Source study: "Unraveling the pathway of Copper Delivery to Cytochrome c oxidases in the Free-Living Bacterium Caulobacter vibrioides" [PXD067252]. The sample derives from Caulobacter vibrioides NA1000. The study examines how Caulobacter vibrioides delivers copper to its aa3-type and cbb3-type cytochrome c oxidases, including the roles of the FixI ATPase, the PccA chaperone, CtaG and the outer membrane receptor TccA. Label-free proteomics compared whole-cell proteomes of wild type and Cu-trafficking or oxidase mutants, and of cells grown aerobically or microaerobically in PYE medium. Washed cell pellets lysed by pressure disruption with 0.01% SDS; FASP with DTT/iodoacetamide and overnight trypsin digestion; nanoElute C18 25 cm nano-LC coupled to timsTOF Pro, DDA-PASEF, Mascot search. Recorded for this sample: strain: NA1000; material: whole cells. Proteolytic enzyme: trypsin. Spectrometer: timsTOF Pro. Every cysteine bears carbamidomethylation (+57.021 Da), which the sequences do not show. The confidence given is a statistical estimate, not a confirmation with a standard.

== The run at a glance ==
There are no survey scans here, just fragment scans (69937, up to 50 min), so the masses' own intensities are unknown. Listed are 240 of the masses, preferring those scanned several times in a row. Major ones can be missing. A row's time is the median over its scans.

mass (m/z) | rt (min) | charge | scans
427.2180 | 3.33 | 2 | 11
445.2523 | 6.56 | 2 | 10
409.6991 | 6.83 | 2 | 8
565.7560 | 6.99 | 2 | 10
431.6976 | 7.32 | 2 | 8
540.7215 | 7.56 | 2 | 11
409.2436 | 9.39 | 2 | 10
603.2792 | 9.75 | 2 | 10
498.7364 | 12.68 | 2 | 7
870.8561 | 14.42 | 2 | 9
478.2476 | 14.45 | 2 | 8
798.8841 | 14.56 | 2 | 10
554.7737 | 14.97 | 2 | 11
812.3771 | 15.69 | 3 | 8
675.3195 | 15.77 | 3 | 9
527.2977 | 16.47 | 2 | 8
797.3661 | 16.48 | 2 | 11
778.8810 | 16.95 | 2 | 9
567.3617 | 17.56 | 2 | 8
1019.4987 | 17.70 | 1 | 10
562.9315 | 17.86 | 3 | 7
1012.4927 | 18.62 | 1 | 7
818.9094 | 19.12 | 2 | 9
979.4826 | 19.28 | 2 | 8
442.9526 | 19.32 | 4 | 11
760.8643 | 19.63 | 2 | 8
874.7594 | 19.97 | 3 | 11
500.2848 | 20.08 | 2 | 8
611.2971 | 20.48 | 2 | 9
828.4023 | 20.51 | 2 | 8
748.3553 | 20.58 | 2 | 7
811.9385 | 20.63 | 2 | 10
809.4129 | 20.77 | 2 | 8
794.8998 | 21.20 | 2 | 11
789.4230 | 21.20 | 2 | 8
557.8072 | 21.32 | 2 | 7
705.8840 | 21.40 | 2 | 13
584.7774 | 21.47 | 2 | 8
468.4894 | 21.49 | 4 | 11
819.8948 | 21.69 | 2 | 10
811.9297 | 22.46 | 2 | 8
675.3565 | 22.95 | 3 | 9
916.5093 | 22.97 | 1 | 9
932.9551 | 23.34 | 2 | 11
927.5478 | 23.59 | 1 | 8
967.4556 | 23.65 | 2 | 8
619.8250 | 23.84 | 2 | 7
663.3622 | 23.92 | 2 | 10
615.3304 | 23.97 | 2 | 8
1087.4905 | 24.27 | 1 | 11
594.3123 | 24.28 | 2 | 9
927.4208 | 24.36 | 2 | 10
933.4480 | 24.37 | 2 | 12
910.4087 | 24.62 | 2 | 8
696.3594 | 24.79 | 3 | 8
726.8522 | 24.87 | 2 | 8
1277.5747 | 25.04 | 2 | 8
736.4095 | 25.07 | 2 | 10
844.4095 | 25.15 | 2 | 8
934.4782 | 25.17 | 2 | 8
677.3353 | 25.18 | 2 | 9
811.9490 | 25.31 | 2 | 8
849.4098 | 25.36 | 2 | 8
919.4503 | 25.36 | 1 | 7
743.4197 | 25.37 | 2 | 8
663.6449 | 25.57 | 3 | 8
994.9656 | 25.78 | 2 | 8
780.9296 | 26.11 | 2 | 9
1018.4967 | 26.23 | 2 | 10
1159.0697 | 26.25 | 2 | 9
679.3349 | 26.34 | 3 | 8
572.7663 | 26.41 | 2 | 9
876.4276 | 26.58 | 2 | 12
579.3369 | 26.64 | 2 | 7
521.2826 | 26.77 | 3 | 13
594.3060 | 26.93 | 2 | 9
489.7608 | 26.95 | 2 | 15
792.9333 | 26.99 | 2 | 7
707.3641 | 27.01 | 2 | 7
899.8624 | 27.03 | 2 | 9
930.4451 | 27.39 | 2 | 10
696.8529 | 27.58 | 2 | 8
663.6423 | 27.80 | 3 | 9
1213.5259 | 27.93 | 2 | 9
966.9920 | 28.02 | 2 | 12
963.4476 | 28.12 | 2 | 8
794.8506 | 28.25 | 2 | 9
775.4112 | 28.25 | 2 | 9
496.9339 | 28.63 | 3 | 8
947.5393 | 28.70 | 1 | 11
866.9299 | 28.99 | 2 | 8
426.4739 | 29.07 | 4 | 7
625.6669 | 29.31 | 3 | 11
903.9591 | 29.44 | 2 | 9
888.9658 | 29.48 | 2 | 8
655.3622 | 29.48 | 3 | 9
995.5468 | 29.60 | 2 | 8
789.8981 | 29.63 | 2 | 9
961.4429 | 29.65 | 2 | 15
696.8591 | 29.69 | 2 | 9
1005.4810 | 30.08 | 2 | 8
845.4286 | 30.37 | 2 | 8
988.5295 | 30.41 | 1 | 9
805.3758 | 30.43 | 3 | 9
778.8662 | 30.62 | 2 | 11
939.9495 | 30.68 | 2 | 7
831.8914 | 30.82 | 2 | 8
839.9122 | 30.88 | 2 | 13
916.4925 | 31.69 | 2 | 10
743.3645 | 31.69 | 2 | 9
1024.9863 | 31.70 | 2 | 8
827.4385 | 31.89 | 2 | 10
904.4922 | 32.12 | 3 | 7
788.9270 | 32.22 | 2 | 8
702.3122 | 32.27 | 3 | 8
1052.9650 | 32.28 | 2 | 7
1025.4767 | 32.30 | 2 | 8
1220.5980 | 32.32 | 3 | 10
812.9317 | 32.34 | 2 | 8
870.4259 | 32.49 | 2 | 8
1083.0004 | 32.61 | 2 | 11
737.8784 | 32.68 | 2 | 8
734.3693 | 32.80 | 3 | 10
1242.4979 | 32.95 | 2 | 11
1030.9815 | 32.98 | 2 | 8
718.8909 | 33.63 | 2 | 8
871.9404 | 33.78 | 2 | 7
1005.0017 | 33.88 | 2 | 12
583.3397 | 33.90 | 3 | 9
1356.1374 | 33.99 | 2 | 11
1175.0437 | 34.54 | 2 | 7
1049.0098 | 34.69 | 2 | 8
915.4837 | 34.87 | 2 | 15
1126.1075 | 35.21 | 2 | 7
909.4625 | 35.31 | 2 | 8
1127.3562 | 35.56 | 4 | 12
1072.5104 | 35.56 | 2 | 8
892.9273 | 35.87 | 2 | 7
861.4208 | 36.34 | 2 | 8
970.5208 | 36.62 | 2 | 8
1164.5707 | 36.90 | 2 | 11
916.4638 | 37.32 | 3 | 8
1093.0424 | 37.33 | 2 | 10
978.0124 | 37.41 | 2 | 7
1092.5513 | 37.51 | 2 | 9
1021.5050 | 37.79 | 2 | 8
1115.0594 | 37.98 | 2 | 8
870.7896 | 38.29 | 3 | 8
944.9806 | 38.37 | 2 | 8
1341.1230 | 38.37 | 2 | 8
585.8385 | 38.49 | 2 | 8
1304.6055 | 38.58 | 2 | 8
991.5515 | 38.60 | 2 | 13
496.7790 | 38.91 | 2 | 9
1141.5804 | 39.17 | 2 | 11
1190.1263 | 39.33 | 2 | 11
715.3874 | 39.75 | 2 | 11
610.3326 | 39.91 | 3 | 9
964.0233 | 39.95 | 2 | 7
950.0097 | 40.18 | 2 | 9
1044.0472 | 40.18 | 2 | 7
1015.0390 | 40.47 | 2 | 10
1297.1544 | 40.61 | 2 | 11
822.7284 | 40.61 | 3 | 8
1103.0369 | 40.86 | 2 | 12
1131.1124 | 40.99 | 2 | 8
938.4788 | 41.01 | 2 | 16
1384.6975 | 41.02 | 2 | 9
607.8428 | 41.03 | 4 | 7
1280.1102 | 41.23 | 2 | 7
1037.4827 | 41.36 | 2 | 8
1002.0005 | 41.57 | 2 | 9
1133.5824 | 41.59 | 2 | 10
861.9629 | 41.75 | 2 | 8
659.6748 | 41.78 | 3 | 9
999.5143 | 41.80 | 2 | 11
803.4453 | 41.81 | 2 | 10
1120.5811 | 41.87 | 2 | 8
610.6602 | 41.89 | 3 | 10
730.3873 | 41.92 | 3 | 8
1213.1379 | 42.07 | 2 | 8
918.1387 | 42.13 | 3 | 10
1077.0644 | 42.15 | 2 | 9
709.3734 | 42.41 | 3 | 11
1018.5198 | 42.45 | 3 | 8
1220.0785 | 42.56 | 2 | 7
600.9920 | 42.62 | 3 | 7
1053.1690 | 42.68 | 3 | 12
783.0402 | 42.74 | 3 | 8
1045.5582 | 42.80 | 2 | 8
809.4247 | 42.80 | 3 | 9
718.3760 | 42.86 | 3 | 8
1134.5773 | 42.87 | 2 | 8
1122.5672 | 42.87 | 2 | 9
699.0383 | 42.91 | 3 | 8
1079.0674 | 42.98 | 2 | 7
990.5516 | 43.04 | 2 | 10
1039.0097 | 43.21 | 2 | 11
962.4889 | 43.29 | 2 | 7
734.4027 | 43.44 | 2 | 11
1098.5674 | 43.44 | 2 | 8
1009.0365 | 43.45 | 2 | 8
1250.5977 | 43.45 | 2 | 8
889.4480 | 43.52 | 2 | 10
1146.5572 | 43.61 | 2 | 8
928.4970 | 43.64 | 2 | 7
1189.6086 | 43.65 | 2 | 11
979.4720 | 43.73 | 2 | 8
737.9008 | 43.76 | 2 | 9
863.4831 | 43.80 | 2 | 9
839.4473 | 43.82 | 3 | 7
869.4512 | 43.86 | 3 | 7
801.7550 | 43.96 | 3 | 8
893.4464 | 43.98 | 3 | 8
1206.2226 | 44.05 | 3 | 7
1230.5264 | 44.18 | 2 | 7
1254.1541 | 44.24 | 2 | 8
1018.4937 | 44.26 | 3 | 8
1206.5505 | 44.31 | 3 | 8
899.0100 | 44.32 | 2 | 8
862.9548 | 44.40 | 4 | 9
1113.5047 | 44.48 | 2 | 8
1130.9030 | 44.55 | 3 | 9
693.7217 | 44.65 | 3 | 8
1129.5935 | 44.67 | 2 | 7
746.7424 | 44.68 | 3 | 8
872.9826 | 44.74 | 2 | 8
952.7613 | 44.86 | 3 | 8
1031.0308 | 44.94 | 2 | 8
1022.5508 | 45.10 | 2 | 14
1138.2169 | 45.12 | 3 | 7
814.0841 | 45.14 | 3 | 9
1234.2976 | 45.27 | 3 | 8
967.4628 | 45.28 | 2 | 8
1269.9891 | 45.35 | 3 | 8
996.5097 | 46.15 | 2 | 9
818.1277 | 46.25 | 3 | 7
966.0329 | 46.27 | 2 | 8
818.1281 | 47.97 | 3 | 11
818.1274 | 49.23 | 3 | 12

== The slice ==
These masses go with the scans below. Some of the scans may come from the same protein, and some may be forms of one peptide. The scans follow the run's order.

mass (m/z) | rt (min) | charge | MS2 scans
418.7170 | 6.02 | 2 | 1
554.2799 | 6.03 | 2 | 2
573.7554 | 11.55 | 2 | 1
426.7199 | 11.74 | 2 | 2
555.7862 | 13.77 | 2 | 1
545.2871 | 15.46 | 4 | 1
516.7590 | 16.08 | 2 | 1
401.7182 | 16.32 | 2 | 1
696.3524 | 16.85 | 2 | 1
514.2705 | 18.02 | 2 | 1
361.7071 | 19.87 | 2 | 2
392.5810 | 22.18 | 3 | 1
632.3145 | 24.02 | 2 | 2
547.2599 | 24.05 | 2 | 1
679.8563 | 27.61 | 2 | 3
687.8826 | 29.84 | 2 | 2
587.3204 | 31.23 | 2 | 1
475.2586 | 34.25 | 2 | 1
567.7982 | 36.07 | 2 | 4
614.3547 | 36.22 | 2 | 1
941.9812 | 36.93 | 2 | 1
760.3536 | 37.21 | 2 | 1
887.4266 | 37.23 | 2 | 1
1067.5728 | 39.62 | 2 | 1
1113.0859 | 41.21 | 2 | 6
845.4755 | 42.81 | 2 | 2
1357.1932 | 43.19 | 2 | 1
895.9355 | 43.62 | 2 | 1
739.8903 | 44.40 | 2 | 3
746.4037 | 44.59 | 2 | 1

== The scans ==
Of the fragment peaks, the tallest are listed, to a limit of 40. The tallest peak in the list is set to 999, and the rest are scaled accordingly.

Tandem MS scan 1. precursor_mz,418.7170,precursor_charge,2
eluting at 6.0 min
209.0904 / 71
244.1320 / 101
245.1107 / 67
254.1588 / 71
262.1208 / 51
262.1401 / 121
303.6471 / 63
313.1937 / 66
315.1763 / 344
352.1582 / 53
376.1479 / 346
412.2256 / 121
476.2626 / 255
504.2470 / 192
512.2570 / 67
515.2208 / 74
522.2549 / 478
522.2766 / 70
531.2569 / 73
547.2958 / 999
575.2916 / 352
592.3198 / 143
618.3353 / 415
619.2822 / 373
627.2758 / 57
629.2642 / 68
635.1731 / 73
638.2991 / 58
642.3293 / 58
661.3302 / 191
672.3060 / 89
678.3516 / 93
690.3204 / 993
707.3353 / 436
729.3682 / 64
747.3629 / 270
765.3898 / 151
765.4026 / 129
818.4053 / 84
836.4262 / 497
Candidates:
- ASRPYDK [0.99]
Fragment matches: 244.1320 y2-H2O | 245.1107 y2-NH3 | 262.1401 y2 | 315.1763 b3 | 376.1479 int. PYD | 412.2256 b4 | 504.2470 y4-H2O | 522.2549 y4 | 547.2958 a5 | 575.2916 b5 | 661.3302 y5-NH3 | 672.3060 b6-H2O | 678.3516 y5 | 690.3204 b6 | 765.3898 y6 | 836.4262 precursor

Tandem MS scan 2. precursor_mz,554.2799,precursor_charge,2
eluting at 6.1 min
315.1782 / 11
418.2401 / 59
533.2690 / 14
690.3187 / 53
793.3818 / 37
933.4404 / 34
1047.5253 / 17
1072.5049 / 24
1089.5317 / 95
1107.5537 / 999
Compared with scan 1, this peptide measures about 271.13 Da heavier. The peaks in common include scan 1's b3 and b6. Moved by the same mass: scan 1's y2 to 533.2690 (y4 here), y4 to 793.3818 (y6 here).
Candidates:
- ASRPYDKDR [0.99]
Fragment matches: 315.1782 b3 | 418.2401 y3 | 533.2690 y4 | 690.3187 b6 | 793.3818 y6 | 933.4404 b8 | 1107.5537 precursor

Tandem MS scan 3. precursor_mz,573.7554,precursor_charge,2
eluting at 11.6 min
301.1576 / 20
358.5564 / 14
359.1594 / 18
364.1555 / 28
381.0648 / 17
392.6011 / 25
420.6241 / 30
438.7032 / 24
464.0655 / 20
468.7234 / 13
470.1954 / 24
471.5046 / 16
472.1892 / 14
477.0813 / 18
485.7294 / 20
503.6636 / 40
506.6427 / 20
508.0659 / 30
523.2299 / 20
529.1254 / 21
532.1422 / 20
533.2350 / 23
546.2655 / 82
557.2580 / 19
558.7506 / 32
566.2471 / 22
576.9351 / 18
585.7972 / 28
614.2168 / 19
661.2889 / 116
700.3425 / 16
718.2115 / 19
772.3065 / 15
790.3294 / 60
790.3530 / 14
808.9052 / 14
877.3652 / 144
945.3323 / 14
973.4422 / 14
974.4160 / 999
Candidates:
- TAPSEDGEGGAR [0.99]
Fragment matches: 523.2299 y11^2 | 546.2655 y6 | 661.2889 y7 | 790.3294 y8 | 877.3652 y9 | 974.4160 y10

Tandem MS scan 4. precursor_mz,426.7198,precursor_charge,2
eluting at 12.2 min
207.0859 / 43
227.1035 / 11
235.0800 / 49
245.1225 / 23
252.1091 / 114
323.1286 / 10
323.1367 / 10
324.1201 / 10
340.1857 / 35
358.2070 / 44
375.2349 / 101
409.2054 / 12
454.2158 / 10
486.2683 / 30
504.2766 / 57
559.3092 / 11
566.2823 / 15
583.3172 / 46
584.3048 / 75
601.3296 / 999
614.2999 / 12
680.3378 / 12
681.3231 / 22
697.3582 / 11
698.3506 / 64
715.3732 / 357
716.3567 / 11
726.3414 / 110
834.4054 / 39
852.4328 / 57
Candidates:
- HNPELSR [0.99]
Fragment matches: 227.1035 int. PE | 235.0800 b2-NH3 | 245.1225 y2-NH3 | 252.1091 b2 | 340.1857 int. PEL | 358.2070 y3-NH3 | 375.2349 y3 | 486.2683 y4-H2O | 504.2766 y4 | 583.3172 y5-H2O | 584.3048 y5-NH3 | 601.3296 y5 | 697.3582 y6-H2O | 698.3506 y6-NH3 | 715.3732 y6 | 852.4328 precursor

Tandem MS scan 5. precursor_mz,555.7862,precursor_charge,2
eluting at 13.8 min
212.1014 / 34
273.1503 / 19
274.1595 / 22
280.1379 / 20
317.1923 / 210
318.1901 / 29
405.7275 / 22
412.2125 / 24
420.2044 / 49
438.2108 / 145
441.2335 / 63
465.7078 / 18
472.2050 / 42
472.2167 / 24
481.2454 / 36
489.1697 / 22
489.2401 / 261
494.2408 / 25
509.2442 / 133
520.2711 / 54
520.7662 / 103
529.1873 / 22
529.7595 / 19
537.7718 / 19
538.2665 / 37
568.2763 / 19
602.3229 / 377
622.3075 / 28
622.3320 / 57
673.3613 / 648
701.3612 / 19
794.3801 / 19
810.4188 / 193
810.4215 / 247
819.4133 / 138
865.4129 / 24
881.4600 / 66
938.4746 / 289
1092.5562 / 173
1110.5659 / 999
Candidates:
- ATGAHAIGDAAR [0.99]
Fragment matches: 212.1014 b3-H2O | 280.1379 int. AHA | 317.1923 y3 | 420.2044 b5-H2O | 438.2108 b5 | 441.2335 y9^2 | 472.2167 y5-NH3 | 489.2401 y5 | 509.2442 b6 | 520.2711 y11^2 | 602.3229 y6 | 622.3320 b7 | 673.3613 y7 | 794.3801 b9 | 810.4215 y8 | 865.4129 b10 | 881.4600 y9 | 938.4746 y10 | 1110.5659 precursor

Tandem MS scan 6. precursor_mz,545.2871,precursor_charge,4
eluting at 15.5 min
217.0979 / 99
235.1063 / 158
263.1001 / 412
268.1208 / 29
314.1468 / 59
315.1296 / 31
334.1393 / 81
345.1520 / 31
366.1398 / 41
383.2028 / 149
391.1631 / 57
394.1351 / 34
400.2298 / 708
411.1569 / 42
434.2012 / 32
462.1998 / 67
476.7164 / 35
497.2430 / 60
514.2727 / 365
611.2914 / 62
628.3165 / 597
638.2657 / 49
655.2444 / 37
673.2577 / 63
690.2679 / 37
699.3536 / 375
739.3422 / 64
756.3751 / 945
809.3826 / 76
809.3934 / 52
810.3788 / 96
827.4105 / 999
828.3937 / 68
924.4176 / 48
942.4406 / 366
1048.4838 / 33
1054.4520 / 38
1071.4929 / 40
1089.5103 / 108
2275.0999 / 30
Candidates: unidentified

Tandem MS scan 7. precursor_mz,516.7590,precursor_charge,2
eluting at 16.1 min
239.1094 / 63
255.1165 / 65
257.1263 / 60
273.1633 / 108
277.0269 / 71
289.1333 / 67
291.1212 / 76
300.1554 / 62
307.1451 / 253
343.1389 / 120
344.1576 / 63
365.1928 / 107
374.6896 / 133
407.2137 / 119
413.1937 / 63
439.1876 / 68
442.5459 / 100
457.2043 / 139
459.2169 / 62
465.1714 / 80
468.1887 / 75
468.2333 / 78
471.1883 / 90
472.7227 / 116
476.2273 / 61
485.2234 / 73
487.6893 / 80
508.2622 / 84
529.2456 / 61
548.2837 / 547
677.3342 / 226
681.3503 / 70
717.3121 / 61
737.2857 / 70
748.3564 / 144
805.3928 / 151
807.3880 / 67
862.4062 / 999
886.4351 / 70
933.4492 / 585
Candidates:
- VAGGAEAAVCK [0.99]
Fragment matches: 257.1263 int. AGGA | 289.1333 y2-H2O | 307.1451 y2 | 374.6896 y7^2 | 548.2837 y5 | 677.3342 y6 | 748.3564 y7 | 805.3928 y8 | 862.4062 y9 | 933.4492 y10

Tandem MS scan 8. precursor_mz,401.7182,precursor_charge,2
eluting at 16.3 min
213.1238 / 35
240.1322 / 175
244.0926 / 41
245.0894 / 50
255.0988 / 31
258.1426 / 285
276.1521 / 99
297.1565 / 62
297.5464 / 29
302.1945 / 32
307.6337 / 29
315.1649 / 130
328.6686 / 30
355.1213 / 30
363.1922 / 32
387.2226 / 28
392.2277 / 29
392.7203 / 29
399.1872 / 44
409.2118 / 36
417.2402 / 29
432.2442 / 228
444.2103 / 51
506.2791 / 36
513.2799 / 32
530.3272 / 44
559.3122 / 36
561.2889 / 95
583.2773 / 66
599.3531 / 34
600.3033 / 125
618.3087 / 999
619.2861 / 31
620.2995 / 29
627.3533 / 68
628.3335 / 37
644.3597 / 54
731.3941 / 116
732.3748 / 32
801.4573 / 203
Candidates: unknown

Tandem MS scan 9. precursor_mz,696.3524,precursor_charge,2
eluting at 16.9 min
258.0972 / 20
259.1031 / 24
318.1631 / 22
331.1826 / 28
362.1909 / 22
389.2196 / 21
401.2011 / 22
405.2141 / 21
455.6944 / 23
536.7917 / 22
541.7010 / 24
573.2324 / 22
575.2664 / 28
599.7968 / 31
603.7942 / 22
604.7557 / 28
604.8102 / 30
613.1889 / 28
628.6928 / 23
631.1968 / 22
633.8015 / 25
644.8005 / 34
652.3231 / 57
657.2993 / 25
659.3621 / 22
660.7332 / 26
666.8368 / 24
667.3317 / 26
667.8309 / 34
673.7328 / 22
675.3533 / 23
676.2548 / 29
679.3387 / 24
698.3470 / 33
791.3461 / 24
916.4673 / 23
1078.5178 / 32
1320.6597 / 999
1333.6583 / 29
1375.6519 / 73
Candidates: no peptide assigned

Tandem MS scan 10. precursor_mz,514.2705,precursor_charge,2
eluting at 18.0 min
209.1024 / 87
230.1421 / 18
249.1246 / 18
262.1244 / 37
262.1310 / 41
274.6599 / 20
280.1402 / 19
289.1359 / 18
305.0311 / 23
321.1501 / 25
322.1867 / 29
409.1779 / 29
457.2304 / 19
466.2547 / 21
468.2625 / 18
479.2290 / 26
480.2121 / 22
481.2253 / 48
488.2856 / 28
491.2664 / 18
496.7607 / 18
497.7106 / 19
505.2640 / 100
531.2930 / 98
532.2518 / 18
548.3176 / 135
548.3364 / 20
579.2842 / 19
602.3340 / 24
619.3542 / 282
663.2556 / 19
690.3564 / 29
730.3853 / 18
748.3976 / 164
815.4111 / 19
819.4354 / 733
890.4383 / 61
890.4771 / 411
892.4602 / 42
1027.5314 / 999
Candidates:
- HAAEAPLYR [0.99]
Fragment matches: 209.1024 b2 | 262.1310 b3-H2O | 274.6599 y4^2 | 280.1402 b3 | 289.1359 b6^2 | 321.1501 y2-NH3 | 409.1779 b4 | 480.2121 b5 | 505.2640 precursor-H2O^2 | 531.2930 y4-NH3 | 548.3176 y4 | 602.3340 y5-NH3 | 619.3542 y5 | 690.3564 b7 | 730.3853 y6-H2O | 748.3976 y6 | 819.4354 y7 | 890.4771 y8 | 1027.5314 precursor

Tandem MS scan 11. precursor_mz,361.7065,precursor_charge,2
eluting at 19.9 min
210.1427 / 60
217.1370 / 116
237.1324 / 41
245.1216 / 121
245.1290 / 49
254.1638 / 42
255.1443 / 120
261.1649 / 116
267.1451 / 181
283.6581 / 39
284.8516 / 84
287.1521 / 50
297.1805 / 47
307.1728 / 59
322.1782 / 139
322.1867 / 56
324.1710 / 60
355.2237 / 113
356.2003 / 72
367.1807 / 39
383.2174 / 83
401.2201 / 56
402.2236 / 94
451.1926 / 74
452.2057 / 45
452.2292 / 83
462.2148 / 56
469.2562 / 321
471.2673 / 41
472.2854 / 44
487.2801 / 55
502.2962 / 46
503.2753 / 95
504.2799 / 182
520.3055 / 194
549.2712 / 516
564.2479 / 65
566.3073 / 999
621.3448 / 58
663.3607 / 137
Candidates: unknown

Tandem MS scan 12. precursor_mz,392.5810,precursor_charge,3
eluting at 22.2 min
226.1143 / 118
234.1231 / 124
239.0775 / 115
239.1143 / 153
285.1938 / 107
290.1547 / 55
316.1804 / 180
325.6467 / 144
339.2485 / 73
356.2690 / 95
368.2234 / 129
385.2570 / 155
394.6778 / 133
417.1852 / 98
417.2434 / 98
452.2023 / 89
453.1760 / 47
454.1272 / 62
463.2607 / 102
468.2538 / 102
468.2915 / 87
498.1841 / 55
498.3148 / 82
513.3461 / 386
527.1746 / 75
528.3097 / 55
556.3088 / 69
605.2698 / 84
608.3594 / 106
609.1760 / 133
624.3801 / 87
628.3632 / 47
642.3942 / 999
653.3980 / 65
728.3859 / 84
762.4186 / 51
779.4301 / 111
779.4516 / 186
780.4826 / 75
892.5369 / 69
Candidates:
- LVAIHEKPLR [0.99]
Fragment matches: 385.2570 y3 | 513.3461 y4 | 624.3801 y5-H2O | 642.3942 y5 | 762.4186 y6-NH3 | 779.4516 y6 | 892.5369 y7

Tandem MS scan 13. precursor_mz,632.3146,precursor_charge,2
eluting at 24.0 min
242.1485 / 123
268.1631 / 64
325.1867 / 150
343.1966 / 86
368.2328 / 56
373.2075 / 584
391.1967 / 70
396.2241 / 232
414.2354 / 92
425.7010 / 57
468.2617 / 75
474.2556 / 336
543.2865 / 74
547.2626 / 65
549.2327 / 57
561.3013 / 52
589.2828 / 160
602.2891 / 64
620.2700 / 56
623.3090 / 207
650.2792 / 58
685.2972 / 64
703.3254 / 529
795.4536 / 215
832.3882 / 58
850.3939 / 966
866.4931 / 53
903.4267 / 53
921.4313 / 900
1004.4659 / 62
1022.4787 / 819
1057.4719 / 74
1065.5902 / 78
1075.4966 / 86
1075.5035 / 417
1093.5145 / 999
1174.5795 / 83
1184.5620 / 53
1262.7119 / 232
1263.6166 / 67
Candidates:
- AVATAFNDTPEK [0.99]
Fragment matches: 242.1485 b3 | 325.1867 b4-H2O | 343.1966 b4 | 373.2075 y3 | 391.1967 int. ATAF | 396.2241 b5-H2O | 414.2354 b5 | 425.7010 y7^2 | 474.2556 y4 | 547.2626 y10^2 | 561.3013 b6 | 589.2828 y5 | 623.3090 precursor-H2O^2 | 703.3254 y6 | 832.3882 y7-H2O | 850.3939 y7 | 903.4267 y8-H2O | 921.4313 y8 | 1004.4659 y9-H2O | 1022.4787 y9 | 1075.5035 y10-H2O | 1093.5145 y10 | 1174.5795 y11-H2O | 1263.6166 precursor

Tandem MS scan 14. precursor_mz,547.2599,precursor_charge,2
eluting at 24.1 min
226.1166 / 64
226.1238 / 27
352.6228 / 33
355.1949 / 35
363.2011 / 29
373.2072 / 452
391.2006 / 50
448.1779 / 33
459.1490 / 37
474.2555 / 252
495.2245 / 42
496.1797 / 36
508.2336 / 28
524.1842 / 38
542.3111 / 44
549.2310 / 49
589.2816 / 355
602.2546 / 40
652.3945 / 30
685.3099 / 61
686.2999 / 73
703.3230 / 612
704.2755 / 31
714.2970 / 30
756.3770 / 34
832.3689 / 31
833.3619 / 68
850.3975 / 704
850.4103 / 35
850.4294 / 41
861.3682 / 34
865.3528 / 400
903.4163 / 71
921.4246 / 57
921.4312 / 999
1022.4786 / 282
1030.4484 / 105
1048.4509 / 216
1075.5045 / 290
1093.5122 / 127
Against scan 13, this peptide measures about 170.11 Da lighter. Recurring here: that scan's y3, y4, y5, y6, y7, y8 and y9. Moved by the same mass: that scan's b6 to 391.2006 (b4 here).
Candidates:
- ATAFNDTPEK [0.99]
Fragment matches: 226.1166 b3-H2O | 355.1949 y3-H2O | 363.2011 a4 | 373.2072 y3 | 391.2006 b4 | 474.2555 y4 | 589.2816 y5 | 602.2546 b6-H2O | 685.3099 y6-H2O | 686.2999 y6-NH3 | 703.3230 y6 | 833.3619 y7-NH3 | 850.3975 y7 | 903.4163 y8-H2O | 921.4312 y8 | 1022.4786 y9 | 1093.5122 precursor

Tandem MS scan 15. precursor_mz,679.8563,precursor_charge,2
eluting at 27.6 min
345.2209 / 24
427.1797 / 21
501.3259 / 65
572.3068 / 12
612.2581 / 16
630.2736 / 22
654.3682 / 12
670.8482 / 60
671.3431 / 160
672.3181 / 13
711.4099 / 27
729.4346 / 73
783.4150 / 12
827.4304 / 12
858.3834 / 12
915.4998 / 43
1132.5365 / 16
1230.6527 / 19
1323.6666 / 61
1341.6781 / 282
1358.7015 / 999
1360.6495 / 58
Candidates: not identified

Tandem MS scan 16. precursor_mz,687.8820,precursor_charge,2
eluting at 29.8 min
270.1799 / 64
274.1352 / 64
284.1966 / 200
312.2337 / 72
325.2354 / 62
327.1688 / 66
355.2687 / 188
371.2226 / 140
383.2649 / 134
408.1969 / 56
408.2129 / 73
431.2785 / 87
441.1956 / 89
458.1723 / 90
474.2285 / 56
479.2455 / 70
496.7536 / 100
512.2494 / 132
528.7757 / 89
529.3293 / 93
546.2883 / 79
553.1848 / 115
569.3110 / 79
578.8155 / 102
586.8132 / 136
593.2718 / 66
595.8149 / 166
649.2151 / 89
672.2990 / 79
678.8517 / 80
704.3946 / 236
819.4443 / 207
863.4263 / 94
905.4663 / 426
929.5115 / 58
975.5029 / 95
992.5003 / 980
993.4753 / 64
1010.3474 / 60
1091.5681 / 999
Candidates:
- IAVVSSNSETVIR [0.90]
Fragment matches: 270.1799 int. AVV | 284.1966 b3 | 355.2687 a4 | 383.2649 b4 | 496.7536 y9^2 | 546.2883 y10^2 | 586.8132 y11-H2O^2 | 704.3946 y6 | 905.4663 y8 | 992.5003 y9 | 1091.5681 y10

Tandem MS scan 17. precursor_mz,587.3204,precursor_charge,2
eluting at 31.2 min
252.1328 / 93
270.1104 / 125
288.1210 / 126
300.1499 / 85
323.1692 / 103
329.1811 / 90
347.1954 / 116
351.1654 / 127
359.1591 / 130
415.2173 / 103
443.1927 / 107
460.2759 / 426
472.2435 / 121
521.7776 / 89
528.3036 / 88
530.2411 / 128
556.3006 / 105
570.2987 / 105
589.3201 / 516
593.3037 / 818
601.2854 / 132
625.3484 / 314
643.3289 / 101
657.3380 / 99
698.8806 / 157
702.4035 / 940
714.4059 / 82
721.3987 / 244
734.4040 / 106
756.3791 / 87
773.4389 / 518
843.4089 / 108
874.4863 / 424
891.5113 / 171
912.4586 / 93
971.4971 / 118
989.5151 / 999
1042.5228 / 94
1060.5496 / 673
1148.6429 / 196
Candidates:
- IADTALELEAK [0.99]
Fragment matches: 270.1104 int. ADT-H2O | 288.1210 int. ADT | 329.1811 y3-H2O | 347.1954 y3 | 415.2173 int. TALE | 460.2759 y4 | 472.2435 b5 | 521.7776 y10-H2O^2 | 589.3201 y5 | 702.4035 y6 | 773.4389 y7 | 874.4863 y8 | 971.4971 y9-H2O | 989.5151 y9 | 1060.5496 y10

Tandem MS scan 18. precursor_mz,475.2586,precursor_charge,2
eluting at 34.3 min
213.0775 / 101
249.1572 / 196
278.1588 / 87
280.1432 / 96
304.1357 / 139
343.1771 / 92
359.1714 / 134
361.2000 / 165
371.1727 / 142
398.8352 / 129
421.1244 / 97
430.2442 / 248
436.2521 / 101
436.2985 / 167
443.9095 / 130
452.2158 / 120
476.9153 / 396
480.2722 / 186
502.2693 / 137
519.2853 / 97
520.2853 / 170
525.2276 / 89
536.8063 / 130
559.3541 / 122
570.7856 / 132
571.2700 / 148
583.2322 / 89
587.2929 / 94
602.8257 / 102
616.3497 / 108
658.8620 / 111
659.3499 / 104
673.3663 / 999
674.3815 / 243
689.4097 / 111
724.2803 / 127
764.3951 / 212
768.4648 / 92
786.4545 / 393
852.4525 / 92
Candidates:
- YLGVSPWK [0.98]
Fragment matches: 249.1572 a2 | 371.1727 int. SPW | 430.2442 y3 | 502.2693 b5-H2O | 520.2853 b5 | 616.3497 y5 | 673.3663 y6 | 786.4545 y7

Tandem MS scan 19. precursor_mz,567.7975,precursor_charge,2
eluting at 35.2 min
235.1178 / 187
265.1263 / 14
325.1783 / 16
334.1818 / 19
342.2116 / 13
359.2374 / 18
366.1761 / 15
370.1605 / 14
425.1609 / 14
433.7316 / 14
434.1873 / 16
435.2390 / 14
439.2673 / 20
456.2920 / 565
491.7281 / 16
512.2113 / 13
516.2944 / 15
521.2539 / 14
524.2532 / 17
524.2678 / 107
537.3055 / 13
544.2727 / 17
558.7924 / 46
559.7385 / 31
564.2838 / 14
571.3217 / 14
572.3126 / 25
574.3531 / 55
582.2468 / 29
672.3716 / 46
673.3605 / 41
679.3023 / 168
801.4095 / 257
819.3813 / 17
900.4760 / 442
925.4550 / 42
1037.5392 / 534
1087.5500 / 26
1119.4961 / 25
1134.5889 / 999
Candidates:
- PHVETDPALR [0.99]
Fragment matches: 235.1178 b2 | 334.1818 b3 | 342.2116 y3-NH3 | 359.2374 y3 | 366.1761 int. HVE | 439.2673 y4-NH3 | 456.2920 y4 | 558.7924 precursor-H2O^2 | 564.2838 b5 | 571.3217 y5 | 672.3716 y6 | 679.3023 b6 | 801.4095 y7 | 900.4760 y8 | 1037.5392 y9 | 1134.5889 precursor

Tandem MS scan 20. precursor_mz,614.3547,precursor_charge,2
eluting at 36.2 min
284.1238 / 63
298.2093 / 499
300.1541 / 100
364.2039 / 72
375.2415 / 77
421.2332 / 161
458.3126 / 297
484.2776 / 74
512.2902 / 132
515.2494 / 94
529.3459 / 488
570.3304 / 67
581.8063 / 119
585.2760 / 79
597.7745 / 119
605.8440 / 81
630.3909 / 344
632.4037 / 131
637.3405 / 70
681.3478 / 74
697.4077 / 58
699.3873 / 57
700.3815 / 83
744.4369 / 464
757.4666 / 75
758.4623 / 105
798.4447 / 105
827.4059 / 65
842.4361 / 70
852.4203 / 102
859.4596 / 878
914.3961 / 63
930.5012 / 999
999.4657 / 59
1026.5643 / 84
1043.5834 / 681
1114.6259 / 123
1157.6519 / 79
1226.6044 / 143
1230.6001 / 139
Candidates:
- LALADNTAGLIR [0.99]
Fragment matches: 298.2093 b3 | 300.1541 int. LAD | 364.2039 y7-NH3^2 | 421.2332 y8-H2O^2 | 458.3126 y4 | 484.2776 b5 | 529.3459 y5 | 605.8440 precursor-NH3^2 | 630.3909 y6 | 681.3478 b7-H2O | 744.4369 y7 | 842.4361 y8-NH3 | 859.4596 y8 | 930.5012 y9 | 1026.5643 y10-NH3 | 1043.5834 y10 | 1114.6259 y11

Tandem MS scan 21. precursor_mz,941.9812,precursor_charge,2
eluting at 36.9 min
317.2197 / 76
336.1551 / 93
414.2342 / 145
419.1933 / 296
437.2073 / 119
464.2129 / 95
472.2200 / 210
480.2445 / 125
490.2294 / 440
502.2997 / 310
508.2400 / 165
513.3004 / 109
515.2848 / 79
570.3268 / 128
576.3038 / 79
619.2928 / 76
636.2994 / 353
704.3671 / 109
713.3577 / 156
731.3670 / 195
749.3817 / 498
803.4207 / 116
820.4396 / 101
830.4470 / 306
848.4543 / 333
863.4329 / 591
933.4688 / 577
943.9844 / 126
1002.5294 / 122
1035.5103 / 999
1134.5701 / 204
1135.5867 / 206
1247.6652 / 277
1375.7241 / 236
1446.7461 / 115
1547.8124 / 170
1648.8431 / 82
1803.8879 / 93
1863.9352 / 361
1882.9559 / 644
Candidates: unidentified

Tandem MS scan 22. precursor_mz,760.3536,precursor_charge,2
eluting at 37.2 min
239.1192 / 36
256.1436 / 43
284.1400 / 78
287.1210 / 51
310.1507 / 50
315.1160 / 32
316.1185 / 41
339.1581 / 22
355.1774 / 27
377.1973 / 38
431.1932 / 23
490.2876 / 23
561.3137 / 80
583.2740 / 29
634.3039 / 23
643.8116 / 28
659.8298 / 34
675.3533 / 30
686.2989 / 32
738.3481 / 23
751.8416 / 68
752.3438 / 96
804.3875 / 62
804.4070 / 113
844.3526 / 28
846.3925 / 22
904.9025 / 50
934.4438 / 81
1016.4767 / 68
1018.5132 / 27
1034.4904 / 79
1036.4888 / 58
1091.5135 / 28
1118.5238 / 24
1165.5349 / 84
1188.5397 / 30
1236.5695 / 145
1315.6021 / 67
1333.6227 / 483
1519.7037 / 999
Candidates:
- WPAMTENEALAMR [0.99]
Fragment matches: 256.1436 a2 | 284.1400 b2 | 355.1774 b3 | 377.1973 y3 | 490.2876 y4 | 561.3137 y5 | 583.2740 y10^2 | 751.8416 precursor-NH3^2 | 752.3438 precursor-NH3^2 13C | 804.4070 y7 | 1016.4767 y9-H2O | 1034.4904 y9 | 1165.5349 y10 | 1236.5695 y11 | 1315.6021 y12-H2O | 1333.6227 y12 | 1519.7037 precursor

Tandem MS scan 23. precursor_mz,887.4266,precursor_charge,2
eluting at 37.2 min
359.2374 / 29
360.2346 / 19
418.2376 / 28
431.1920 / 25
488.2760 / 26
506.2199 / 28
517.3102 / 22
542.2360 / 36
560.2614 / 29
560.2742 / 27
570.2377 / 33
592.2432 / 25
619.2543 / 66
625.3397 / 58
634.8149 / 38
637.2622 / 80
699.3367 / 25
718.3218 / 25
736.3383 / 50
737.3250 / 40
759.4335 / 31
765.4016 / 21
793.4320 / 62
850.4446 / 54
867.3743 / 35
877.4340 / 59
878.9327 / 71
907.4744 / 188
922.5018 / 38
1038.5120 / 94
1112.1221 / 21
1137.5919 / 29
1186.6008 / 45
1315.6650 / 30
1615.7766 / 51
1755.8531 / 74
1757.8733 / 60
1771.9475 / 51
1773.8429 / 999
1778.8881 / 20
Candidates:
- GTFAEMVMGGPAHEAIR [0.99]
Fragment matches: 359.2374 y3 | 431.1920 int. AEMV | 488.2760 y4 | 506.2199 b5 | 619.2543 b6-H2O | 625.3397 y5 | 634.8149 y12^2 | 637.2622 b6 | 699.3367 y13^2 | 718.3218 b7-H2O | 736.3383 b7 | 793.4320 y7 | 850.4446 y8 | 867.3743 b8 | 907.4744 y9 | 1038.5120 y10 | 1137.5919 y11 | 1615.7766 y15 | 1773.8429 precursor

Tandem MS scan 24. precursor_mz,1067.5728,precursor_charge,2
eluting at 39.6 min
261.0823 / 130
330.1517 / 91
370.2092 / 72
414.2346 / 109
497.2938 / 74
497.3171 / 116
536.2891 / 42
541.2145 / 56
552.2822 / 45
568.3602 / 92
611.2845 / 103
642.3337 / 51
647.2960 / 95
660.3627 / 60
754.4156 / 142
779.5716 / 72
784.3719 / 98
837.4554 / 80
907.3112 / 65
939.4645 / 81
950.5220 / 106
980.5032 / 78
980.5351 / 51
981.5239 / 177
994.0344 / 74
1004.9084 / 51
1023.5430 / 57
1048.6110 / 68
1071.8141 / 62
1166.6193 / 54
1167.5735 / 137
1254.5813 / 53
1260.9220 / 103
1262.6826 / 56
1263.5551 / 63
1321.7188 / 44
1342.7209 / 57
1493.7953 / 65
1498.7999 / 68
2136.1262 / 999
Candidates:
- LGGDVAGALTLWPEGEAPPKR [0.90]
Fragment matches: 497.3171 y4 | 552.2822 b7-H2O | 568.3602 y5 | 754.4156 b9 | 837.4554 b10-H2O | 950.5220 b11-H2O | 980.5032 y9 | 1493.7953 y13

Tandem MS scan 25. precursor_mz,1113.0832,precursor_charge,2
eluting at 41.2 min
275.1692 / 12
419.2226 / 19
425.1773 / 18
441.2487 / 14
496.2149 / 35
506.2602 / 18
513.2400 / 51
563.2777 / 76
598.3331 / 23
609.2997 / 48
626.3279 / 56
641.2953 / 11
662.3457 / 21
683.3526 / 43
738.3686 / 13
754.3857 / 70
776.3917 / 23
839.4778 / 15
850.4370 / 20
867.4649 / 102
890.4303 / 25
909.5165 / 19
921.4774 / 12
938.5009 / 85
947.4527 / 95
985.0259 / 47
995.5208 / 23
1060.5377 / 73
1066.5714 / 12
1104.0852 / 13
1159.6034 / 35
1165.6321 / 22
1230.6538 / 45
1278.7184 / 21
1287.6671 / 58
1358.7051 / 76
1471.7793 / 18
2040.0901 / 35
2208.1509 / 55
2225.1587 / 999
Candidates:
- NAAGGAALGAIAGAVIGNNVGSGSAGK [0.99]
Fragment matches: 275.1692 y3 | 419.2226 y5 | 425.1773 b6-NH3 | 496.2149 b7-NH3 | 506.2602 y6 | 513.2400 b7 | 563.2777 y7 | 598.3331 a8 | 609.2997 b8-NH3 | 626.3279 b8 | 662.3457 y8 | 683.3526 b9 | 754.3857 b10 | 776.3917 y9 | 839.4778 a11 | 850.4370 b11-NH3 | 867.4649 b11 | 890.4303 y10 | 921.4774 b12-NH3 | 938.5009 b12 | 947.4527 y11 | 985.0259 y24^2 | 995.5208 b13 | 1060.5377 y12 | 1066.5714 b14 | 1104.0852 precursor-H2O^2 | 1159.6034 y13 | 1165.6321 b15 | 1230.6538 y14 | 1278.7184 b16 | 1287.6671 y15 | 1358.7051 y16 | 1471.7793 y17 | 2040.0901 y25 | 2225.1587 precursor

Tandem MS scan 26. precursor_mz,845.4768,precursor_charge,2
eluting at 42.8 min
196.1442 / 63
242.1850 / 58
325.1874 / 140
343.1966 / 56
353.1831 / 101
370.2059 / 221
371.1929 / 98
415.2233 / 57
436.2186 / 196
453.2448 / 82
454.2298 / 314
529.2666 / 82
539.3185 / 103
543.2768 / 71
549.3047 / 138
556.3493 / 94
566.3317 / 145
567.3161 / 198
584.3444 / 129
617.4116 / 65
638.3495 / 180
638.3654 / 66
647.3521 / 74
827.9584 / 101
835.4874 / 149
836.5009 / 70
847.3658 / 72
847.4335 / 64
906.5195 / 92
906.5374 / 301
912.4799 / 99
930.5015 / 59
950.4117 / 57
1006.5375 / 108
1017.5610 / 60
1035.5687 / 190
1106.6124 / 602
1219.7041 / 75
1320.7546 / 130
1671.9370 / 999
Candidates:
- QLQTLAEAGYIELIK [0.99]
Fragment matches: 242.1850 y2-H2O | 325.1874 int. LQT-H2O | 343.1966 int. LQT | 353.1831 b3-NH3 | 370.2059 b3 | 415.2233 int. TLAE | 453.2448 b4-H2O | 454.2298 b4-NH3 | 556.3493 a5 | 566.3317 b5-H2O | 567.3161 b5-NH3 | 584.3444 b5 | 638.3495 b6-NH3 | 835.4874 y7 | 906.5374 y8 | 912.4799 b9 | 1017.5610 y9-H2O | 1035.5687 y9 | 1106.6124 y10 | 1219.7041 y11 | 1320.7546 y12

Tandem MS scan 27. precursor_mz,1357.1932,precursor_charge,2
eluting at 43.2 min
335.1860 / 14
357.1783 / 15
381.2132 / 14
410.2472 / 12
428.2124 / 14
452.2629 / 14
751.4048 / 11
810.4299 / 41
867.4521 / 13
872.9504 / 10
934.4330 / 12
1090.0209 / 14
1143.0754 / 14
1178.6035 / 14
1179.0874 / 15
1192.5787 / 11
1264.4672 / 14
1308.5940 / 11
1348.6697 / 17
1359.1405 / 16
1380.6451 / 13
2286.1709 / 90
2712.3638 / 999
Candidates:
- DQIAPPTINLDNPDVEVAMNLAPHK via the M+1 peak [0.55]
Fragment matches: 357.1783 b3 | 428.2124 b4 | 452.2629 y4 | 810.4299 y7 | 872.9504 y16-H2O^2 | 1143.0754 y21^2 | 1178.6035 b11 | 2712.3638 precursor

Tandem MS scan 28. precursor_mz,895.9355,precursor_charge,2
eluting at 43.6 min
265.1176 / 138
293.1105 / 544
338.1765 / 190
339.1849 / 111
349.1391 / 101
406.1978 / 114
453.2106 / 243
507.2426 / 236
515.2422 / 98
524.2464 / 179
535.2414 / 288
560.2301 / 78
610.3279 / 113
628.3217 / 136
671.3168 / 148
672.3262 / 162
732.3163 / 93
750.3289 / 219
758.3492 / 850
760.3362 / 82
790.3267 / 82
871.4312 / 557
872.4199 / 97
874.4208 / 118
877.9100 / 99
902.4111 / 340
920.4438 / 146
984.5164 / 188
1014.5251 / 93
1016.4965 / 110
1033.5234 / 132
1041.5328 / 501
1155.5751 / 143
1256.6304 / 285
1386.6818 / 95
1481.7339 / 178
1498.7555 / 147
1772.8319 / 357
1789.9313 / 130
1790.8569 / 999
Candidates:
- YELETNGLLSFADYR [0.99]
Fragment matches: 265.1176 a2 | 293.1105 b2 | 406.1978 b3 | 453.2106 y3 | 507.2426 a4 | 524.2464 y4 | 535.2414 b4 | 671.3168 y5 | 732.3163 b6-H2O | 750.3289 b6 | 758.3492 y6 | 790.3267 b7-NH3 | 871.4312 y7 | 920.4438 b8 | 984.5164 y8 | 1016.4965 b9-NH3 | 1033.5234 b9 | 1041.5328 y9 | 1155.5751 y10 | 1256.6304 y11 | 1481.7339 y13-NH3 | 1498.7555 y13 | 1790.8569 precursor

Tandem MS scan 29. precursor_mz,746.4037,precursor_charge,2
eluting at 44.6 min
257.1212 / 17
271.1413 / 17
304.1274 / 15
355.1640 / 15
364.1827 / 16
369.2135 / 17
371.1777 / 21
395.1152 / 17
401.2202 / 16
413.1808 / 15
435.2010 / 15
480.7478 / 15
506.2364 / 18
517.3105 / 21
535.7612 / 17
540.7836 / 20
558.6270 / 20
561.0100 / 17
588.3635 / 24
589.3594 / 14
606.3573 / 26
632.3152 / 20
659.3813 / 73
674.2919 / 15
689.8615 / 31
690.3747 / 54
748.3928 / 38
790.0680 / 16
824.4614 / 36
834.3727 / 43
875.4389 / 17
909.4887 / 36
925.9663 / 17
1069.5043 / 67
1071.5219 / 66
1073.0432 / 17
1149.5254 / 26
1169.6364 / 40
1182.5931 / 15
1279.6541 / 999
Candidates:
- IVPICSYAAAWLK [0.99]
Fragment matches: 517.3105 y4 | 659.3813 y6 | 689.8615 y12^2 | 909.4887 y8 | 1069.5043 y9 | 1182.5931 y10 | 1279.6541 y11

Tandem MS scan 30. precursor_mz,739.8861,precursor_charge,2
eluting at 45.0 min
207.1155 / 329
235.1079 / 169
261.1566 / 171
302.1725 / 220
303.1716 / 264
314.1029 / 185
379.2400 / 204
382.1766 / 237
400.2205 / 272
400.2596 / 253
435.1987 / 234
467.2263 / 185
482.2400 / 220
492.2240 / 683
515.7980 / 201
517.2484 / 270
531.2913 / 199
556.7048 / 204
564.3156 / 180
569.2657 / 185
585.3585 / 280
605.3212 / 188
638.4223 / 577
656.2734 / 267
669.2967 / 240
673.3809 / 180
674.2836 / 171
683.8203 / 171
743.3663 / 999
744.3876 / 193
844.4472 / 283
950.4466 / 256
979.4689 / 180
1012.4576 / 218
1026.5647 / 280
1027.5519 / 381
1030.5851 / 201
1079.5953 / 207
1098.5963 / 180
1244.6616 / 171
Candidates:
- SFFAGLLPDDLQR [0.99]
Fragment matches: 207.1155 a2 | 235.1079 b2 | 303.1716 y2 | 382.1766 b3 | 435.1987 b4-H2O | 492.2240 b5-H2O | 531.2913 y4 | 743.3663 y6 | 1026.5647 y9 | 1079.5953 y10-H2O | 1244.6616 y11

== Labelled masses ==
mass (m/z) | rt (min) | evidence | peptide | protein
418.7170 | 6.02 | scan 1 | ASRPYDK | 3-oxoacyl-[acyl-carrier-protein] synthase 2 (A0A0H3CA77)
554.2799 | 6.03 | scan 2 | ASRPYDKDR | 3-oxoacyl-[acyl-carrier-protein] synthase 2 (A0A0H3CA77)
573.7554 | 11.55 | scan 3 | TAPSEDGEGGAR | 3-oxoacyl-[acyl-carrier-protein] synthase 2 (A0A0H3CA77)
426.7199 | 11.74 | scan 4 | HNPELSR | Acetyltransferase (A0A0H3C869)
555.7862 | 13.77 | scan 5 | ATGAHAIGDAAR | 3-oxoacyl-[acyl-carrier-protein] synthase 2 (A0A0H3CA77)
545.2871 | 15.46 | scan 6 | unknown | -
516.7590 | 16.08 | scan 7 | VAGGAEAAVCK | 3-oxoacyl-[acyl-carrier-protein] synthase 2 (A0A0H3CA77)
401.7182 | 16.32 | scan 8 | unknown | -
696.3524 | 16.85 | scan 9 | unknown | -
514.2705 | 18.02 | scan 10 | HAAEAPLYR | DUF2794 domain-containing protein (A0A0H3CCI8)
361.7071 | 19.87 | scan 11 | unknown | -
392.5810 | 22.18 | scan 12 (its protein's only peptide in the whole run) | LVAIHEKPLR | RNA polymerase sigma factor (A0A0H3C8T2) (rests on one peptide)
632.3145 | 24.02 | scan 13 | AVATAFNDTPEK | 3-oxoacyl-[acyl-carrier-protein] synthase 2 (A0A0H3CA77)
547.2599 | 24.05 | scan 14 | ATAFNDTPEK | 3-oxoacyl-[acyl-carrier-protein] synthase 2 (A0A0H3CA77)
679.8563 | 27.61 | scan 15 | unknown | -
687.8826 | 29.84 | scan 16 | IAVVSSNSETVIR | GPH-family phosphatase (A0A0H3C789)
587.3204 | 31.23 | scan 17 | IADTALELEAK | 3-oxoacyl-[acyl-carrier-protein] synthase 2 (A0A0H3CA77)
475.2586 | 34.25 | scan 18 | YLGVSPWK | GPH-family phosphatase (A0A0H3C789)
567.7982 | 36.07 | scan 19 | PHVETDPALR | Acetyltransferase (A0A0H3C869)
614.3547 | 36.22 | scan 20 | LALADNTAGLIR | DUF4350 domain-containing protein (A0A0H3C665)
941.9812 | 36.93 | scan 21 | unknown | -
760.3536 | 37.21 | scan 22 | WPAMTENEALAMR | Toxin protein module HipA (A0A0H3C5Z1)
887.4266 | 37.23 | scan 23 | GTFAEMVMGGPAHEAIR | S-adenosylmethionine-dependent methyltransferase (A0A0H3CDB0)
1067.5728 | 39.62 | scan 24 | LGGDVAGALTLWPEGEAPPKR | Toxin protein module HipA (A0A0H3C5Z1)
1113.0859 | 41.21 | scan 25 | NAAGGAALGAIAGAVIGNNVGSGSAGK | Outer membrane protein (A0A0H3CC64)
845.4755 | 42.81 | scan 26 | QLQTLAEAGYIELIK | MarR/EmrR family transcriptional regulator (A0A0H3C5Y3)
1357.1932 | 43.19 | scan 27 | DQIAPPTINLDNPDVEVAMNLAPHK via the M+1 peak (uncertain) | 3-oxoacyl-[acyl-carrier-protein] synthase 2 (A0A0H3CA77), if the peptide is right
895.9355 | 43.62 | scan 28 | YELETNGLLSFADYR | Acetyltransferase (A0A0H3C869)
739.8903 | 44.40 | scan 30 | SFFAGLLPDDLQR | Toxin protein module HipA (A0A0H3C5Z1)
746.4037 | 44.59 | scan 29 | IVPICSYAAAWLK | Acetyltransferase (A0A0H3C869)

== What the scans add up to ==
- Scans 1, 2, 3, 5, 7, 13, 14 and 17: 8 peptides of 3-oxoacyl-[acyl-carrier-protein] synthase 2 (CCNA_01750, A0A0H3CA77). These scans cover residues 128-138, 178-189, 200-210, 221-241 and 285-296 of its 426 residues. Scan 27 may belong here too.
- Scans 4, 19, 28 and 29: 4 peptides of Acetyltransferase (CCNA_00937, A0A0H3C869). These scans cover residues 7-28, 37-46 and 69-81 of its 89 residues.
- Scans 16 and 18: 2 peptides of GPH-family phosphatase (CCNA_01715, A0A0H3C789). These scans cover residues 68-75 and 114-126 of its 228 residues.
- Scans 22, 24 and 30: 3 peptides of Toxin protein module HipA (CCNA_00482, A0A0H3C5Z1). These scans cover residues 62-74, 95-115 and 188-200 of its 423 residues.